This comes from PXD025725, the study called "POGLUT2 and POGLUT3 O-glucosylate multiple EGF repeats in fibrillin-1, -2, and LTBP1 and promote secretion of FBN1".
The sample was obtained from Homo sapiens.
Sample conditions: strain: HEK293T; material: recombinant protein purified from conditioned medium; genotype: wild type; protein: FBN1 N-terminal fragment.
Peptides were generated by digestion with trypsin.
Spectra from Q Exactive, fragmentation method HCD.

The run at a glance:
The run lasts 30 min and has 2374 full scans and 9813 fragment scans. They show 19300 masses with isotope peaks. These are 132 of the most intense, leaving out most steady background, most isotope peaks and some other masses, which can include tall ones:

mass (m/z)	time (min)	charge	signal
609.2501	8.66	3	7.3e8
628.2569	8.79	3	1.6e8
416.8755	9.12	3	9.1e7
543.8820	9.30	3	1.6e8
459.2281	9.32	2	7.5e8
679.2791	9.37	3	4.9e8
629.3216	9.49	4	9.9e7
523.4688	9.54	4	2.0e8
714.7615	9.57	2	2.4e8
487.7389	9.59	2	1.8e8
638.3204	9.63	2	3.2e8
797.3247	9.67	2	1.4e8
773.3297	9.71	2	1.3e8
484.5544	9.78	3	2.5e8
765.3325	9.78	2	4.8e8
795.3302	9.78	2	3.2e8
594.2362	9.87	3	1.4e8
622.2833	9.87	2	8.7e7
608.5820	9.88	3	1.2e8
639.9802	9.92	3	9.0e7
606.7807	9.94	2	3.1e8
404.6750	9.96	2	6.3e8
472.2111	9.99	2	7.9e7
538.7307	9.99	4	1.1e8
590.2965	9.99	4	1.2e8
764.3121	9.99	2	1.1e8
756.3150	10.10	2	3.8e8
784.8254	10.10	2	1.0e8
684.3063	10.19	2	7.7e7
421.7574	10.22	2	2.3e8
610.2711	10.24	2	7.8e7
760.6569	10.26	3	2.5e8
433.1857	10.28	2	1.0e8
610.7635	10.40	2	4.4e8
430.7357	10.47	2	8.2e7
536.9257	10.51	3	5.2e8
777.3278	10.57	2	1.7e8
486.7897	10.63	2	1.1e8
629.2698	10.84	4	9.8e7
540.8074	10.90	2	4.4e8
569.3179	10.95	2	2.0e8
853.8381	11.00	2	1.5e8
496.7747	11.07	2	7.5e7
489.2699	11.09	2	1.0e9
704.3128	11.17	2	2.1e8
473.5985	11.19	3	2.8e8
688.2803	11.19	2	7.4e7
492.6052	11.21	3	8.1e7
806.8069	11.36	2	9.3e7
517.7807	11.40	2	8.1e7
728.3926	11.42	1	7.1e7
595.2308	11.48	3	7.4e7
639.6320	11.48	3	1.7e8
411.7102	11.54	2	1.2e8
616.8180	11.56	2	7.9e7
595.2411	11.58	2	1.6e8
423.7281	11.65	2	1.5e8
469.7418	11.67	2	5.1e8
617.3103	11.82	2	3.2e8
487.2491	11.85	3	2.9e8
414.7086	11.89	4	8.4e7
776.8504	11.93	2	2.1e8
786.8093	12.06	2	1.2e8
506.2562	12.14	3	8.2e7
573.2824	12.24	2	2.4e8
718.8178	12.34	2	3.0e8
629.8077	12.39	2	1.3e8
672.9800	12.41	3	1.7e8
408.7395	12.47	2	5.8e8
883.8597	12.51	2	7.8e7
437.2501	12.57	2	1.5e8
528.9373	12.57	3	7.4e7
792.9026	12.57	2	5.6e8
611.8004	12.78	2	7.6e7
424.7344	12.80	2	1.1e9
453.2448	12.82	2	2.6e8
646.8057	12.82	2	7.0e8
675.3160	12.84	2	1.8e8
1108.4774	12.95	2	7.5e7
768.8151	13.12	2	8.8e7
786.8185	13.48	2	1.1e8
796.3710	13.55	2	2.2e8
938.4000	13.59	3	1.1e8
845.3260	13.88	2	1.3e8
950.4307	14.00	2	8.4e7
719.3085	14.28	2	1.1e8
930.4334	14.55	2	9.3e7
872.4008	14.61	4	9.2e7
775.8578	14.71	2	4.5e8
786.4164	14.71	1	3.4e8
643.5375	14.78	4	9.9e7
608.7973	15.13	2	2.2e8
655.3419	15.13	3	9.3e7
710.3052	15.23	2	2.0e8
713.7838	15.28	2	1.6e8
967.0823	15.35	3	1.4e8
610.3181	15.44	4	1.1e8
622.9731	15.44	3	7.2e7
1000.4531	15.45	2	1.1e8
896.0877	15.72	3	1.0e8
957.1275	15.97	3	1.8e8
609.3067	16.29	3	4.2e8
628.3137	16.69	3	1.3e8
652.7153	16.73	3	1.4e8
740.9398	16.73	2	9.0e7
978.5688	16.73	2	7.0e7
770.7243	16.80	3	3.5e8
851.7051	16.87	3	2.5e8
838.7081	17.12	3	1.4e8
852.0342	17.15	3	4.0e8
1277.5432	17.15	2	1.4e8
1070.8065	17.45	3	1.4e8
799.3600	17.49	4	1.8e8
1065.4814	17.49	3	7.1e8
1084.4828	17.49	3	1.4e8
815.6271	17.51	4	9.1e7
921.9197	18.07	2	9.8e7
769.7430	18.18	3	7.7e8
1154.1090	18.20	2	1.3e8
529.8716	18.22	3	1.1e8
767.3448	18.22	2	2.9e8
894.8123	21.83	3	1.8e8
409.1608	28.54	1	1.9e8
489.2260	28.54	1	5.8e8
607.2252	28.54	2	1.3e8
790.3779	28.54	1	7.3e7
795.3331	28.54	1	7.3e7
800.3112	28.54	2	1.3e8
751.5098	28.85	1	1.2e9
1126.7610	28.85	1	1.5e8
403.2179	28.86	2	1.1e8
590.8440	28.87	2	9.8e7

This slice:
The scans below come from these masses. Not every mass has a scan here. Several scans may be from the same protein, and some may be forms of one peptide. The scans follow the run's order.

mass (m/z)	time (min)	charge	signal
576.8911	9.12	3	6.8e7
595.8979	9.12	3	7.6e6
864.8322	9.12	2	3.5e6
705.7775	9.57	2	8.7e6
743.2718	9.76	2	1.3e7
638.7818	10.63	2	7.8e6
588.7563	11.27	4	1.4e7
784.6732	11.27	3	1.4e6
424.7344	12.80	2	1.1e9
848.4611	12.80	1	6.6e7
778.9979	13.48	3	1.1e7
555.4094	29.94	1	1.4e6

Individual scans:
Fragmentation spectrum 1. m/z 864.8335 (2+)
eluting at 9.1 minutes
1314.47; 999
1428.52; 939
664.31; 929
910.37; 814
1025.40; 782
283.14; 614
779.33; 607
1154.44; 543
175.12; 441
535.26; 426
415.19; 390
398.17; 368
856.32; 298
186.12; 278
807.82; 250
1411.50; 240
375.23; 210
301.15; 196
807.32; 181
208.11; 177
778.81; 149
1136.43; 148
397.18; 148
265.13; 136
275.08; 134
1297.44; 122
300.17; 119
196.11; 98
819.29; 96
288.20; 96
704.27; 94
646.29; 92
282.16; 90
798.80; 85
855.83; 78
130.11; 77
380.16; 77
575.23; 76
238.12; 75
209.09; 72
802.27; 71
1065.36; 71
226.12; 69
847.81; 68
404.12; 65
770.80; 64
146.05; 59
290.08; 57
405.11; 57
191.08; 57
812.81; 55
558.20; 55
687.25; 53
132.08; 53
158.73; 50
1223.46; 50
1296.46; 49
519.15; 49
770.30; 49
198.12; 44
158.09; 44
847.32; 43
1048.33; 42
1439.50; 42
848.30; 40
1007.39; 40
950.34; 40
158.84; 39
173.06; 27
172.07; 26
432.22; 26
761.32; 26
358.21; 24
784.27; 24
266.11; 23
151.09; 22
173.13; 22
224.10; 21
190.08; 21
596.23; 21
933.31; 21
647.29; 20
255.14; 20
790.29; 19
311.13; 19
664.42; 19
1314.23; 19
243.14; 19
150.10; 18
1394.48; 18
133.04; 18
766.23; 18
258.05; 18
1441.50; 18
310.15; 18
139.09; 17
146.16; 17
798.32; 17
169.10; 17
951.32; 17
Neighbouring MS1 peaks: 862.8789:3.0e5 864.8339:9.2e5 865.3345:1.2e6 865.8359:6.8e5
Annotation: 175.12: y1, 288.20: y2, 375.23: y3, 535.26: y4, 664.31: y5, 779.33: y6, 910.37: y7, 1025.40: y8, 1154.44: y9, 1314.47: y10, 1428.52: y11, 778.81: y12++, 807.32: y13++, 173.06: b2, 301.15: b3, 415.19: b4, 575.23: b5, 704.27: b6, 819.29: b7, 950.34: b8, 1065.36: b9, 158.09: y1-NH3, 358.21: y3-NH3, 646.29: y5-H2O, 647.29: y5-NH3, 761.32: y6-H2O, 1007.39: y8-H2O, 1136.43: y9-H2O, 1296.46: y10-H2O, 1297.44: y10-NH3, 1411.50: y11-NH3, 770.30: y12-NH3++, 798.32: y13-H2O++, 798.80: y13-NH3++, 283.14: b3-H2O, 397.18: b4-H2O, 398.17: b4-NH3, 558.20: b5-NH3, 802.27: b7-NH3, 933.31: b8-NH3, 1048.33: b9-NH3, 855.83: parent-H2O++, 856.32: parent-NH3++, 186.12: int GK, 243.14: int KN, 275.08: int NC(+57.02), 290.08: int C(+57.02)E, 300.17: int GKN, 404.12: int NC(+57.02)E, 405.11: int C(+57.02)ED, 519.15: int NC(+57.02)ED, 133.04: imm. C(cam), 770.80: y12-NH3++ M+1, 807.82: y13++ M+1
Likeliest peptide: DGKNC(+57.02)EDMDEC(+57.02)SIR
Confidence: 0.99

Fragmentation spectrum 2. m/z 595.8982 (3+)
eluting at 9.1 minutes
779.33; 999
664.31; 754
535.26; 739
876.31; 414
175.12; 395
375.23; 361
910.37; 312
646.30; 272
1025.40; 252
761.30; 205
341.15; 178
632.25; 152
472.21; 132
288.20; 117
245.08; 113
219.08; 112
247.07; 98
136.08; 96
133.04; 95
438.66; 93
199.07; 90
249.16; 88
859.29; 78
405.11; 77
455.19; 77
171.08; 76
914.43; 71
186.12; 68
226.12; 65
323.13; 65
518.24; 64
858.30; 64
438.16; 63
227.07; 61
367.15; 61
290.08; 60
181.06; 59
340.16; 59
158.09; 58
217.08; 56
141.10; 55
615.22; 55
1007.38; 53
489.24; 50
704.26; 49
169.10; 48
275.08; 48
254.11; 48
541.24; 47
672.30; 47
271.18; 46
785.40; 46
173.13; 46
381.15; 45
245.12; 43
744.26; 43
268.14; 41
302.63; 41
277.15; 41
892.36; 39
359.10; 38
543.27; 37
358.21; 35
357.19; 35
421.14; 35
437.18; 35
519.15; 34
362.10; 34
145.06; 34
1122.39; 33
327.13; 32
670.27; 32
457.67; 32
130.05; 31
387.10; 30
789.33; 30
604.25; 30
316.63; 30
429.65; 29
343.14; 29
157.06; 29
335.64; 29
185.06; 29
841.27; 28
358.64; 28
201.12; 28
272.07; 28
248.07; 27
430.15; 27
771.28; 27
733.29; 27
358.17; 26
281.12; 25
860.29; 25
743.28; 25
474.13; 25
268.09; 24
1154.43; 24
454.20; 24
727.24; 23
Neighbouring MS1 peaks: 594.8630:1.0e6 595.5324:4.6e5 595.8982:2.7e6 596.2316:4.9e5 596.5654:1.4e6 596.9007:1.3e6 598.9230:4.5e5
Relative to scan 1, this peptide measures about 57.02 Da heavier. Recurring here: scan 1's y1, y2, y3, y4, y5, y6, y7 and y8. Shifted by that mass: scan 1's b3 to 358.17, b4 to 472.21, b5 to 632.25, b7 to 876.31.
Annotation: 175.12: y1, 288.20: y2, 375.23: y3, 535.26: y4, 268.14: y4++, 664.31: y5, 779.33: y6, 910.37: y7, 1025.40: y8, 358.17: b3, 472.21: b4, 632.25: b5, 316.63: b5++, 381.15: b6++, 876.31: b7, 438.66: b7++, 158.09: y1-NH3, 271.18: y2-NH3, 358.21: y3-NH3, 518.24: y4-NH3, 646.30: y5-H2O, 892.36: y7-H2O, 340.16: b3-H2O, 341.15: b3-NH3, 171.08: b3-NH3++, 454.20: b4-H2O, 455.19: b4-NH3, 615.22: b5-NH3, 743.28: b6-H2O, 744.26: b6-NH3, 858.30: b7-H2O, 859.29: b7-NH3, 429.65: b7-H2O++, 430.15: b7-NH3++, 145.06: a1, 604.25: a5, 173.13: int SI-CO, 186.12: int GK, 201.12: int SI, 217.08: int ED-CO, 219.08: int DM-CO, 227.07: int ED-H2O, 245.08: int ED, 247.07: int DM, 248.07: int C(+57.02)S, 272.07: int C(+57.02)E-H2O, 275.08: int NC(+57.02), 290.08: int C(+57.02)E, 362.10: int DMD, 387.10: int C(+57.02)ED-H2O, 405.11: int C(+57.02)ED, 519.15: int NC(+57.02)ED, 133.04: imm. C(cam)
Likeliest peptide: (+57.02)-DGKNC(+57.02)EDMDEC(+57.02)SIR
Confidence: 0.70

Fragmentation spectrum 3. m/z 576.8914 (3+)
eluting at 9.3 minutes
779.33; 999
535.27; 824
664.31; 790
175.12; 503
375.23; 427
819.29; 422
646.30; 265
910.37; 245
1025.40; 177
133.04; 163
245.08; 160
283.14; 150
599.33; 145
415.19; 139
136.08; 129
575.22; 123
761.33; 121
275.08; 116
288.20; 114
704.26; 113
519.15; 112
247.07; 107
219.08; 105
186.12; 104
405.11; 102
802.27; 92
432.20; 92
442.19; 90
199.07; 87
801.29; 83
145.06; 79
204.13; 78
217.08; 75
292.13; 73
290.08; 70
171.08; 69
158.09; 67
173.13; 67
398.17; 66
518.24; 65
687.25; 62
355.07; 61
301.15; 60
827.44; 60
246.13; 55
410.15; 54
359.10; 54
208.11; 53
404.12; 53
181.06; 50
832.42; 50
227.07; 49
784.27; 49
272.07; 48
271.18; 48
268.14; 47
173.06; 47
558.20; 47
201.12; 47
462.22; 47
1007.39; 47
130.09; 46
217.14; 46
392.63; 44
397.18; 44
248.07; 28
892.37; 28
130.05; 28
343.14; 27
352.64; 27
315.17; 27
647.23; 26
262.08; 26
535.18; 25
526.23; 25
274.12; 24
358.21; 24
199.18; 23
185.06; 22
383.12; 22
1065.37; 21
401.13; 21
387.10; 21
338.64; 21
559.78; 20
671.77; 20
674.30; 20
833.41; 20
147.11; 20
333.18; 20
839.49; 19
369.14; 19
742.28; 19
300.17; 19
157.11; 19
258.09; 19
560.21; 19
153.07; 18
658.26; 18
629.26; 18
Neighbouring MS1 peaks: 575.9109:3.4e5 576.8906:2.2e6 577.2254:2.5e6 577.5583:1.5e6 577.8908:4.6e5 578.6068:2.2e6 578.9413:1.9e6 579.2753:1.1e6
Same neutral mass as scan 1, at another charge and at about the same time. Recurring here: scan 1's y1, y2, y3, y4, y5, y6, y7 and y8.
Annotation: 175.12: y1, 288.20: y2, 375.23: y3, 535.27: y4, 268.14: y4++, 664.31: y5, 779.33: y6, 910.37: y7, 1025.40: y8, 173.06: b2, 301.15: b3, 415.19: b4, 575.22: b5, 704.26: b6, 352.64: b6++, 819.29: b7, 410.15: b7++, 157.11: y1-H2O, 158.09: y1-NH3, 271.18: y2-NH3, 358.21: y3-NH3, 518.24: y4-NH3, 646.30: y5-H2O, 761.33: y6-H2O, 892.37: y7-H2O, 1007.39: y8-H2O, 283.14: b3-H2O, 397.18: b4-H2O, 398.17: b4-NH3, 558.20: b5-NH3, 801.29: b7-H2O, 145.06: a2, 173.13: int SI-CO, 186.12: int GK, 201.12: int SI, 217.08: int ED-CO, 219.08: int DM-CO, 227.07: int ED-H2O, 245.08: int ED, 247.07: int DM, 248.07: int C(+57.02)S, 262.08: int C(+57.02)E-CO, 272.07: int C(+57.02)E-H2O, 275.08: int NC(+57.02), 290.08: int C(+57.02)E, 300.17: int GKN, 387.10: int C(+57.02)ED-H2O, 404.12: int NC(+57.02)E, 405.11: int C(+57.02)ED, 519.15: int NC(+57.02)ED, 133.04: imm. C(cam)
Likeliest peptide: DGKNC(+57.02)EDMDEC(+57.02)SIR
Confidence: 0.99

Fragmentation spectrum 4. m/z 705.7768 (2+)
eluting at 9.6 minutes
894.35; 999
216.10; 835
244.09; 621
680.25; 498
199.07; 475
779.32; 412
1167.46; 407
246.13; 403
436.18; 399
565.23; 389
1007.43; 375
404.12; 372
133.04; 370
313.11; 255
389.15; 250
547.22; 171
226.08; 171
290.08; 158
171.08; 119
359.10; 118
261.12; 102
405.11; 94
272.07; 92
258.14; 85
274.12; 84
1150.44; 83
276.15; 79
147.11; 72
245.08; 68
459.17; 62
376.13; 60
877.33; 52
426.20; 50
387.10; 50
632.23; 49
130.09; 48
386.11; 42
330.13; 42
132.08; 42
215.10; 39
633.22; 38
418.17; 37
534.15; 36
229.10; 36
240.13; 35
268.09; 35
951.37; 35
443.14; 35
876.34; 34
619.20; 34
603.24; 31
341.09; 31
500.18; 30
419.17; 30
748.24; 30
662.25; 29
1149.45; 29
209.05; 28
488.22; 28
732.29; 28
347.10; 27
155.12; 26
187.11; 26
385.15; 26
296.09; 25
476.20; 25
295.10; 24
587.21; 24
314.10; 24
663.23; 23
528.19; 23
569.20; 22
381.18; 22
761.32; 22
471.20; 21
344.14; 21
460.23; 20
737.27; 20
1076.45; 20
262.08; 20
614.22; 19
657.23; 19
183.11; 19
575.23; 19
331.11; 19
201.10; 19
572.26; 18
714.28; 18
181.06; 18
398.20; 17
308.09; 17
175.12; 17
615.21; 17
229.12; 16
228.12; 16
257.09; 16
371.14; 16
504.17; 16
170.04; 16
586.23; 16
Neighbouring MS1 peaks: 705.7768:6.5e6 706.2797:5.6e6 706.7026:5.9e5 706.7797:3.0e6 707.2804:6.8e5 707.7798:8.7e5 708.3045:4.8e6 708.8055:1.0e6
Annotation: 147.11: y1, 276.15: y2, 436.18: y3, 565.23: y4, 680.25: y5, 779.32: y6, 894.35: y7, 1007.43: y8, 1167.46: y9, 244.09: b2, 404.12: b3, 632.23: b5, 130.09: y1-NH3, 258.14: y2-H2O, 418.17: y3-H2O, 547.22: y4-H2O, 662.25: y5-H2O, 663.23: y5-NH3, 761.32: y6-H2O, 876.34: y7-H2O, 877.33: y7-NH3, 1149.45: y9-H2O, 1150.44: y9-NH3, 575.23: y9-H2O++, 226.08: b2-H2O, 386.11: b3-H2O, 614.22: b5-H2O, 216.10: a2, 376.13: a3, 187.11: int DV-CO, 215.10: int DV, 229.12: int ID, 245.08: int DE, 246.13: int C(+57.02)I-CO, 262.08: int EC(+57.02)-CO, 272.07: int EC(+57.02)-H2O, 274.12: int C(+57.02)I, 290.08: int EC(+57.02), 330.13: int DVD, 344.14: int VDE, 387.10: int DEC(+57.02)-H2O, 389.15: int C(+57.02)ID, 405.11: int DEC(+57.02), 459.17: int DVDE, 488.22: int C(+57.02)IDV, 504.17: int VDEC(+57.02), 534.15: int DEC(+57.02)E, 133.04: imm. C(cam)
Likeliest peptide: (+57.02)-GEC(+57.02)IDVDEC(+57.02)EK
Confidence: 0.40
Could also be: GE(+57.02)C(+57.02)IDVDEC(+57.02)EK [0.25]

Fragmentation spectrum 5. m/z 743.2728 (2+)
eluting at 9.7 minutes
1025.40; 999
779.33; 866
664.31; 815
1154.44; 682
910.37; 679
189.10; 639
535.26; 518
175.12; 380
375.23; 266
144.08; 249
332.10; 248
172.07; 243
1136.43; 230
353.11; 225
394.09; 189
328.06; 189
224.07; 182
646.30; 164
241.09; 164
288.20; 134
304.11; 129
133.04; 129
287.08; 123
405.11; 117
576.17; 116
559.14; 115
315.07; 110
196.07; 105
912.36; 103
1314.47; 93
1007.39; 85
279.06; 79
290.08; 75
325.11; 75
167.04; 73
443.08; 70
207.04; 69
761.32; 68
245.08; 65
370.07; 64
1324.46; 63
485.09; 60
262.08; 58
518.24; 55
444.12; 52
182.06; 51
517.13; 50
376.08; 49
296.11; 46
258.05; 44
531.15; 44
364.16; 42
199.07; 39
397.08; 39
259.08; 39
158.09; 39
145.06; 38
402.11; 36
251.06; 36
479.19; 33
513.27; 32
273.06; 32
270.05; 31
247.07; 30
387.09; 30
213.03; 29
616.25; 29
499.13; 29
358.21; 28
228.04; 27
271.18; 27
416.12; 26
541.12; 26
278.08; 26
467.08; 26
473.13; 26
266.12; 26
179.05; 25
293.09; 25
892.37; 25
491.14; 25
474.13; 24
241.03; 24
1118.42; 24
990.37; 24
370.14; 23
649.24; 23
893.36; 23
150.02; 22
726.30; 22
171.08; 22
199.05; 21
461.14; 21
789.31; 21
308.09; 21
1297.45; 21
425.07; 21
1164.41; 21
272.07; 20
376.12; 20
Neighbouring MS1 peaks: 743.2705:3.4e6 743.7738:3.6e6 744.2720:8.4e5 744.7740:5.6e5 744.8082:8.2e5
Against scan 3, this peptide measures about 243.12 Da lighter. Shared peaks include that scan's y1, y2, y3, y4, y5, y6, y7 and y8. Shifted by that mass: that scan's b4 to 172.07 (b1 here), b5 to 332.10 (b2 here), b7 to 576.17 (b4 here).
Annotation: 175.12: y1, 288.20: y2, 375.23: y3, 535.26: y4, 664.31: y5, 779.33: y6, 910.37: y7, 1025.40: y8, 1154.44: y9, 1314.47: y10, 172.07: b1, 332.10: b2, 576.17: b4, 158.09: y1-NH3, 271.18: y2-NH3, 358.21: y3-NH3, 518.24: y4-NH3, 646.30: y5-H2O, 761.32: y6-H2O, 892.37: y7-H2O, 1007.39: y8-H2O, 1136.43: y9-H2O, 1297.45: y10-NH3, 315.07: b2-NH3, 444.12: b3-NH3, 559.14: b4-NH3, 144.08: a1, 304.11: a2, 245.08: int ED, 247.07: int DM, 262.08: int C(+57.02)E-CO, 272.07: int C(+57.02)E-H2O, 290.08: int C(+57.02)E, 376.12: int EDM, 387.09: int C(+57.02)ED-H2O, 405.11: int C(+57.02)ED, 491.14: int EDMD, 133.04: imm. C(cam)
Likeliest peptide: (+57.02)-NC(+57.02)EDMDEC(+57.02)SIR
Confidence: 0.90

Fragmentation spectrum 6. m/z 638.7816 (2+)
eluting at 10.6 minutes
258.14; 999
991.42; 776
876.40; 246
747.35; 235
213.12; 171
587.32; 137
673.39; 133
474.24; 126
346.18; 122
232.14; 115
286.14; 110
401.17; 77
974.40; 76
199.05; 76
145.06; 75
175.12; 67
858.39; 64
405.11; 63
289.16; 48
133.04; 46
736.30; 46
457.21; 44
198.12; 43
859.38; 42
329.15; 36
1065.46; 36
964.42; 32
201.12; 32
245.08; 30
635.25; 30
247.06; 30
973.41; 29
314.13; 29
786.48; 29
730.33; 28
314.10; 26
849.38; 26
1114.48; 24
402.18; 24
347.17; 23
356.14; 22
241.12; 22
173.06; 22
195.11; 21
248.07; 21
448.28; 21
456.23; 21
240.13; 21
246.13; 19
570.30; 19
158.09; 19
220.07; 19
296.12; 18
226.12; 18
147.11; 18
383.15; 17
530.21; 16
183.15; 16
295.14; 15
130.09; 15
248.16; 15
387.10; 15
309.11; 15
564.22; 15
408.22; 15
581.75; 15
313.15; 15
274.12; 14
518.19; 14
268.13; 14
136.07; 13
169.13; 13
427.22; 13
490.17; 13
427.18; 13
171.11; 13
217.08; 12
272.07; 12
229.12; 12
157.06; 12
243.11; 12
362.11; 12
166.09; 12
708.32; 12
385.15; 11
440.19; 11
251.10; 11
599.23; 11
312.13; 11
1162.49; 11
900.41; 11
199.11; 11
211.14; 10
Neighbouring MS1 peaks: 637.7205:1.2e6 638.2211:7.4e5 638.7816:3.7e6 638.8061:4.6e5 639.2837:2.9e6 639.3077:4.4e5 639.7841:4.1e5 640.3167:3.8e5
Annotation: 175.12: y1, 232.14: y2, 346.18: y3, 474.24: y4, 587.32: y5, 747.35: y6, 876.40: y7, 991.42: y8, 173.06: b1, 286.14: b2, 401.17: b3, 530.21: b4, 158.09: y1-NH3, 329.15: y3-NH3, 456.23: y4-H2O, 457.21: y4-NH3, 570.30: y5-NH3, 730.33: y6-NH3, 858.39: y7-H2O, 859.38: y7-NH3, 973.41: y8-H2O, 974.40: y8-NH3, 268.13: b2-H2O, 383.15: b3-H2O, 145.06: a1, 258.14: a2, 201.12: int ID-CO, 217.08: int DE-CO, 229.12: int ID, 243.11: int QN, 245.08: int DE, 246.13: int C(+57.02)L-CO, 274.12: int C(+57.02)L, 387.10: int DEC(+57.02)-H2O, 402.18: int C(+57.02)LQ, 405.11: int DEC(+57.02), 518.19: int IDEC(+57.02), 133.04: imm. C(cam)
Likeliest peptide: (+57.02)-DIDEC(+57.02)LQNGR
Confidence: 0.85

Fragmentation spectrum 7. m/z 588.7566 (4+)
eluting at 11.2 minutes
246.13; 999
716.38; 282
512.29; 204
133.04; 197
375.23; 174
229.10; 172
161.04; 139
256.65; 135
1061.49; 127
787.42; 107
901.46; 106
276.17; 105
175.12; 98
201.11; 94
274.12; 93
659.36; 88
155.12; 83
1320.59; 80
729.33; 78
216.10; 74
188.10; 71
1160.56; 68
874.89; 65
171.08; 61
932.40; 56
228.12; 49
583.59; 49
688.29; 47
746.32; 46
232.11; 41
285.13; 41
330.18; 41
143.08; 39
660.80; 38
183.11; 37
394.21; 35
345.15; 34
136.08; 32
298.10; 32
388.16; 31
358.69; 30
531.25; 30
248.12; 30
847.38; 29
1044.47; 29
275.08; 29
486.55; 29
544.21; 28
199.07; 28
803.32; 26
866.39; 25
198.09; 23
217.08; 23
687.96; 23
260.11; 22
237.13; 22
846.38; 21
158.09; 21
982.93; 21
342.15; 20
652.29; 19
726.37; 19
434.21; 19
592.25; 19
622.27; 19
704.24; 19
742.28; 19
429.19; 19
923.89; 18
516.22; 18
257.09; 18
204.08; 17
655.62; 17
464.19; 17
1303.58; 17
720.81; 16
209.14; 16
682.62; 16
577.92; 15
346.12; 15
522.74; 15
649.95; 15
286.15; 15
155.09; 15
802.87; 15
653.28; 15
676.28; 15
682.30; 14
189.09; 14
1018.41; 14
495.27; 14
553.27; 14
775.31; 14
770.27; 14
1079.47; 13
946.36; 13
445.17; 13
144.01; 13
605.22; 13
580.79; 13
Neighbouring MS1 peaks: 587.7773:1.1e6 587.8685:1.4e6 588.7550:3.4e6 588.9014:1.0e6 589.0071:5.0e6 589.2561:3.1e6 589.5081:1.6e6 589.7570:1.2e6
Annotation: 175.12: y1, 276.17: y2, 375.23: y3, 512.29: y4, 256.65: y4++, 659.36: y5, 330.18: y5++, 716.38: y6, 358.69: y6++, 787.42: y7, 394.21: y7++, 901.46: y8, 1061.49: y9, 531.25: y9++, 1160.56: y10, 580.79: y10++, 1320.59: y11, 660.80: y11++, 729.33: y12++, 486.55: y12+++, 802.87: y13++, 846.38: y14++, 874.89: y15++, 583.59: y15+++, 932.40: y16++, 982.93: y17++, 655.62: y17+++, 274.12: b2, 388.16: b3, 158.09: y1-NH3, 495.27: y4-NH3, 1044.47: y9-NH3, 522.74: y9-NH3++, 652.29: y11-NH3++, 720.81: y12-NH3++, 923.89: y16-NH3++, 133.04: a1, 246.13: a2, 188.10: int NT-CO, 189.09: int TD-CO, 198.09: int NT-H2O, 199.07: int TD-H2O, 209.14: int HV-CO, 216.10: int NT, 217.08: int TD, 232.11: int C(+57.02)V-CO, 237.13: int HV, 260.11: int C(+57.02)V, 275.08: int C(+57.02)N, 285.13: int FH, 298.10: int HC(+57.02), 342.15: int GFH, 346.12: int C(+57.02)NA, 429.19: int GSFH, 445.17: int FHC(+57.02)
Likeliest peptide: C(+57.02)INTDGSFHC(+57.02)VC(+57.02)NAGFHVTR
Confidence: 0.99

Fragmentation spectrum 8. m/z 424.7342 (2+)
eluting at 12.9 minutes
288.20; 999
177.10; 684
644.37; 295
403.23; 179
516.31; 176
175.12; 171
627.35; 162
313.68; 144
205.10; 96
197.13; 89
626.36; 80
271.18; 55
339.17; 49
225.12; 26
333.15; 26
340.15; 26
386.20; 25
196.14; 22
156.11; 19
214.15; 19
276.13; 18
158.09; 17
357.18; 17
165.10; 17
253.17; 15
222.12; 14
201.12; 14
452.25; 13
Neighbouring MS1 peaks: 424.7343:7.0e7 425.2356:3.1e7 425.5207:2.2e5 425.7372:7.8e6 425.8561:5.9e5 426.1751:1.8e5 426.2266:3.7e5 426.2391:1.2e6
Annotation: 175.12: y1, 288.20: y2, 403.23: y3, 516.31: y4, 644.37: y5, 205.10: b2, 333.15: b3, 158.09: y1-NH3, 271.18: y2-NH3, 386.20: y3-NH3, 626.36: y5-H2O, 627.35: y5-NH3, 313.68: y5-H2O++, 177.10: a2, 276.13: int FQ, 357.18: int QLD
Likeliest peptide: GFQLDLR
Confidence: 0.99

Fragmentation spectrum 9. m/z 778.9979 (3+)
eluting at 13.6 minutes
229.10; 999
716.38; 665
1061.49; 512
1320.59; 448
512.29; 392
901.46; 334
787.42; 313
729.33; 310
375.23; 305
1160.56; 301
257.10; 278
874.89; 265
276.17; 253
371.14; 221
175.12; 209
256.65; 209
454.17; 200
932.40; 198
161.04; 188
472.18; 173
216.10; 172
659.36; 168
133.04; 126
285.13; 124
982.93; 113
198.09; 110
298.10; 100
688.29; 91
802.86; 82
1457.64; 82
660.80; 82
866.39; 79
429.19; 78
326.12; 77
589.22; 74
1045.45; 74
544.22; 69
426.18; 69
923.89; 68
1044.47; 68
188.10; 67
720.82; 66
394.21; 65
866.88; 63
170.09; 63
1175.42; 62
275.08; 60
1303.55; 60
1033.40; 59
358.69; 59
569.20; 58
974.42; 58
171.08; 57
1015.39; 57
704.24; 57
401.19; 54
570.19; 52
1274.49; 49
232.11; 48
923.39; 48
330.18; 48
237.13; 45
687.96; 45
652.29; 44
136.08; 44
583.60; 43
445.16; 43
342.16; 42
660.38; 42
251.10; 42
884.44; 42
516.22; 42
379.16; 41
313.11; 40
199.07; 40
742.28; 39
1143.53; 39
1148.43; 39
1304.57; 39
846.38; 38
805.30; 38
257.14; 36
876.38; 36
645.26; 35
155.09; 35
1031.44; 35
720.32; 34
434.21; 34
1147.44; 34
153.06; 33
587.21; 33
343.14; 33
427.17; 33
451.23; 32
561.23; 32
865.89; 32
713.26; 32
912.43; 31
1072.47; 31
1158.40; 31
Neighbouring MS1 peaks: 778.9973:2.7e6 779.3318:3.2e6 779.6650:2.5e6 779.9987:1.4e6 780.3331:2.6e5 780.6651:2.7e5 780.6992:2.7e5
Against scan 7, this peptide measures about 17.03 Da lighter. The peaks in common include scan 7's y11, y11++, y12++, y13++, y14++, y15++, y16++ and y17++. Moved by the same mass: scan 7's b2 to 257.10, b3 to 371.14.
Annotation: 175.12: y1, 276.17: y2, 375.23: y3, 512.29: y4, 256.65: y4++, 659.36: y5, 330.18: y5++, 716.38: y6, 358.69: y6++, 787.42: y7, 394.21: y7++, 901.46: y8, 451.23: y8++, 1061.49: y9, 1160.56: y10, 1320.59: y11, 660.80: y11++, 1457.64: y12, 729.33: y12++, 802.86: y13++, 846.38: y14++, 874.89: y15++, 932.40: y16++, 982.93: y17++, 257.10: b2, 371.14: b3, 472.18: b4, 587.21: b5, 1015.39: b9, 1175.42: b10, 1274.49: b11, 884.44: y8-NH3, 1044.47: y9-NH3, 1143.53: y10-NH3, 652.29: y11-NH3++, 720.32: y12-H2O++, 720.82: y12-NH3++, 865.89: y15-H2O++, 923.39: y16-H2O++, 923.89: y16-NH3++, 974.42: y17-NH3++, 1031.44: y18-NH3++, 454.17: b4-H2O, 569.20: b5-H2O, 570.19: b5-NH3, 1158.40: b10-NH3, 229.10: a2, 343.14: a3, 188.10: int NT-CO, 198.09: int NT-H2O, 216.10: int NT, 237.13: int HV, 257.14: int FH-CO, 275.08: int C(+57.02)N, 285.13: int FH, 298.10: int HC(+57.02), 342.16: int GFH, 429.19: int GSFH, 445.16: int FHC(+57.02), 133.04: imm. C(cam)
Likeliest peptide: C(+39.99)INTDGSFHC(+57.02)VC(+57.02)NAGFHVTR
Confidence: 0.75

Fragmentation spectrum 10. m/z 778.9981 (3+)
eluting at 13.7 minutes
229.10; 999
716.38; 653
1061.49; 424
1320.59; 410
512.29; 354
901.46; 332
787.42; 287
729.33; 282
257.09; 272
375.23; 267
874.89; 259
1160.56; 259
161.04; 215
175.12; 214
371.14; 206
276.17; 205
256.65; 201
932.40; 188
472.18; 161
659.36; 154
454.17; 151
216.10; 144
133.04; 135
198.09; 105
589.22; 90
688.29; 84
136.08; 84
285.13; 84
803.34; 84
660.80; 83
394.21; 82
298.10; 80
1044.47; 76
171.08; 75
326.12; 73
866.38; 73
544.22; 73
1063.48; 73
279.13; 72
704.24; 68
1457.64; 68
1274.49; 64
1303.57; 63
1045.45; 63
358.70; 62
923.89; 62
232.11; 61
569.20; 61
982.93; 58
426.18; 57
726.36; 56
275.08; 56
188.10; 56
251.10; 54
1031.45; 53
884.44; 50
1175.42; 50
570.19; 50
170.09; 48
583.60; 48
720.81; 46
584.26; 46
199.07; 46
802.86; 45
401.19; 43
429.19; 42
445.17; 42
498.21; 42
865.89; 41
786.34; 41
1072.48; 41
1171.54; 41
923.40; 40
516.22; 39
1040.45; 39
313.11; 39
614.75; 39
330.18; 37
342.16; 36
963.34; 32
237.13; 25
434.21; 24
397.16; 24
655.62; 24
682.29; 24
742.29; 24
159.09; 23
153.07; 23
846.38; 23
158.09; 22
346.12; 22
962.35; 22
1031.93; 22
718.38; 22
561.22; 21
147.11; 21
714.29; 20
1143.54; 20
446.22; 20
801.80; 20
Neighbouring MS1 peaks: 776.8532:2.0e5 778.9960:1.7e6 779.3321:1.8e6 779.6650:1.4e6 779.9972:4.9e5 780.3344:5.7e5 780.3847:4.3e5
Relative to scan 7, this peptide measures about 17.02 Da lighter. Recurring here: scan 7's y11++, y12++, y13++, y14++, y15++, y16++, y17++ and y17+++. Moved by the same mass: that scan's b2 to 257.09, b3 to 371.14.
Annotation: 175.12: y1, 276.17: y2, 375.23: y3, 512.29: y4, 256.65: y4++, 659.36: y5, 330.18: y5++, 716.38: y6, 358.70: y6++, 787.42: y7, 394.21: y7++, 901.46: y8, 1061.49: y9, 1160.56: y10, 1320.59: y11, 660.80: y11++, 1457.64: y12, 729.33: y12++, 802.86: y13++, 846.38: y14++, 874.89: y15++, 932.40: y16++, 982.93: y17++, 655.62: y17+++, 257.09: b2, 371.14: b3, 472.18: b4, 1175.42: b10, 1274.49: b11, 158.09: y1-NH3, 884.44: y8-NH3, 1044.47: y9-NH3, 1143.54: y10-NH3, 1303.57: y11-NH3, 720.81: y12-NH3++, 865.89: y15-H2O++, 866.38: y15-NH3++, 923.40: y16-H2O++, 923.89: y16-NH3++, 454.17: b4-H2O, 569.20: b5-H2O, 229.10: a2, 188.10: int NT-CO, 198.09: int NT-H2O, 216.10: int NT, 237.13: int HV, 275.08: int C(+57.02)N, 285.13: int FH, 298.10: int HC(+57.02), 342.16: int GFH, 346.12: int C(+57.02)NA, 397.16: int HC(+57.02)V, 429.19: int GSFH, 445.17: int FHC(+57.02), 133.04: imm. C(cam)
Likeliest peptide: C(+39.99)INTDGSFHC(+57.02)VC(+57.02)NAGFHVTR
Confidence: 0.75

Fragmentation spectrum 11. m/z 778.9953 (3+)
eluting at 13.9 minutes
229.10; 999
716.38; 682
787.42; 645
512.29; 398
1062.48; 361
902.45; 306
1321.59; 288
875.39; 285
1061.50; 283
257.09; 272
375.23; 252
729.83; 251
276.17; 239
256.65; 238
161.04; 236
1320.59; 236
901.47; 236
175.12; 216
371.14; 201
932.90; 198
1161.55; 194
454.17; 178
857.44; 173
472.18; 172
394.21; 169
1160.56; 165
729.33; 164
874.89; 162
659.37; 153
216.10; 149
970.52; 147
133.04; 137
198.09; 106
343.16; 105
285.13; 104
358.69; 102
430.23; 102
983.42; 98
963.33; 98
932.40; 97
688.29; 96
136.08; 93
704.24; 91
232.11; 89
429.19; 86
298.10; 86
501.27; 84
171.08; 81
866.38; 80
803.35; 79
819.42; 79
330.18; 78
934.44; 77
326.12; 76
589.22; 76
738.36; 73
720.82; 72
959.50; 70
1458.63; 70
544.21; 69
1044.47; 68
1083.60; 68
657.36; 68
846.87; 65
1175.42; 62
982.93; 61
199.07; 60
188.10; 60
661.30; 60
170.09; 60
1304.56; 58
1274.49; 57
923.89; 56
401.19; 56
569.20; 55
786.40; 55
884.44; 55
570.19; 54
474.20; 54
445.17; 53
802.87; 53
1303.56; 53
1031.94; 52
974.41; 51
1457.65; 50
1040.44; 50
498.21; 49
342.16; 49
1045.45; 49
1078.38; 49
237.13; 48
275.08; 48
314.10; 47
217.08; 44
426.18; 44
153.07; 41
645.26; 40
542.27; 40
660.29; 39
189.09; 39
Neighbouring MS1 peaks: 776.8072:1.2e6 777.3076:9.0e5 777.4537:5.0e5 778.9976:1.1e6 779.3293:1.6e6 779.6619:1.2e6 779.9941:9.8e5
Compared with scan 7, the neutral mass is about 17.03 Da lighter. The peaks in common include that scan's y9, y10, y11, y12++, y13++, y15++, y16++ and y17++. Moved by the same mass: that scan's b3 to 371.14.
Annotation: 175.12: y1, 276.17: y2, 375.23: y3, 512.29: y4, 256.65: y4++, 659.37: y5, 330.18: y5++, 716.38: y6, 358.69: y6++, 787.42: y7, 394.21: y7++, 901.47: y8, 1061.50: y9, 1160.56: y10, 1320.59: y11, 1457.65: y12, 729.33: y12++, 802.87: y13++, 874.89: y15++, 932.40: y16++, 982.93: y17++, 371.14: b3, 472.18: b4, 1175.42: b10, 1274.49: b11, 884.44: y8-NH3, 1044.47: y9-NH3, 1303.56: y11-NH3, 720.82: y12-NH3++, 866.38: y15-NH3++, 923.89: y16-NH3++, 974.41: y17-NH3++, 454.17: b4-H2O, 569.20: b5-H2O, 133.04: a1, 171.08: int N(-17.03)T-CO, 189.09: int TD-CO, 199.07: int N(-17.03)T, 217.08: int TD, 237.13: int HV, 275.08: int C(+57.02)N, 285.13: int FH, 298.10: int HC(+57.02), 314.10: int N(-17.03)TD, 342.16: int GFH, 429.19: int GSFH, 445.17: int FHC(+57.02), 729.83: y12++ M+1, 875.39: y15++ M+1, 932.90: y16++ M+1, 1161.55: y10 M+1, 1304.56: y11-NH3 M+1, 1321.59: y11 M+1
Likeliest peptide: C(+57.02)IN(-17.03)TDGSFHC(+57.02)VC(+57.02)NAGFHVTR
Confidence: 0.60

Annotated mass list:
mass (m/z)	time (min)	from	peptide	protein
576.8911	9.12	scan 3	DGKNC(+57.02)EDMDEC(+57.02)SIR	FBN1
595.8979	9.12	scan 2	(+57.02)-DGKNC(+57.02)EDMDEC(+57.02)SIR (uncertain)	FBN1, if the peptide is right
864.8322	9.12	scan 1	DGKNC(+57.02)EDMDEC(+57.02)SIR	FBN1
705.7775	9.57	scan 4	(+57.02)-GEC(+57.02)IDVDEC(+57.02)EK (only a guess)	FBN1, if the peptide is right
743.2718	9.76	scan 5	(+57.02)-NC(+57.02)EDMDEC(+57.02)SIR	FBN1
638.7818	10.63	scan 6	(+57.02)-DIDEC(+57.02)LQNGR	FBN1
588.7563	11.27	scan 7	C(+57.02)INTDGSFHC(+57.02)VC(+57.02)NAGFHVTR	FBN1
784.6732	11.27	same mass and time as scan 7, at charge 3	C(+57.02)INTDGSFHC(+57.02)VC(+57.02)NAGFHVTR	FBN1
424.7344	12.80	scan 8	GFQLDLR	FBN1
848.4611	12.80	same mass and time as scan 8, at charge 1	GFQLDLR	FBN1
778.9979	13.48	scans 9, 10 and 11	C(+39.99)INTDGSFHC(+57.02)VC(+57.02)NAGFHVTR (uncertain)	FBN1, if the peptide is right
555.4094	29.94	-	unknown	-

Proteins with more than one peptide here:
- Scans 1, 3, 5, 6, 7 and 8: 5 peptides of Fibrillin-1 (FBN1, P35555). These scans cover residues 479-485, 530-539 and 546-579 of its 2871 residues. Scans 2, 4, 9, 10 and 11 may belong here too.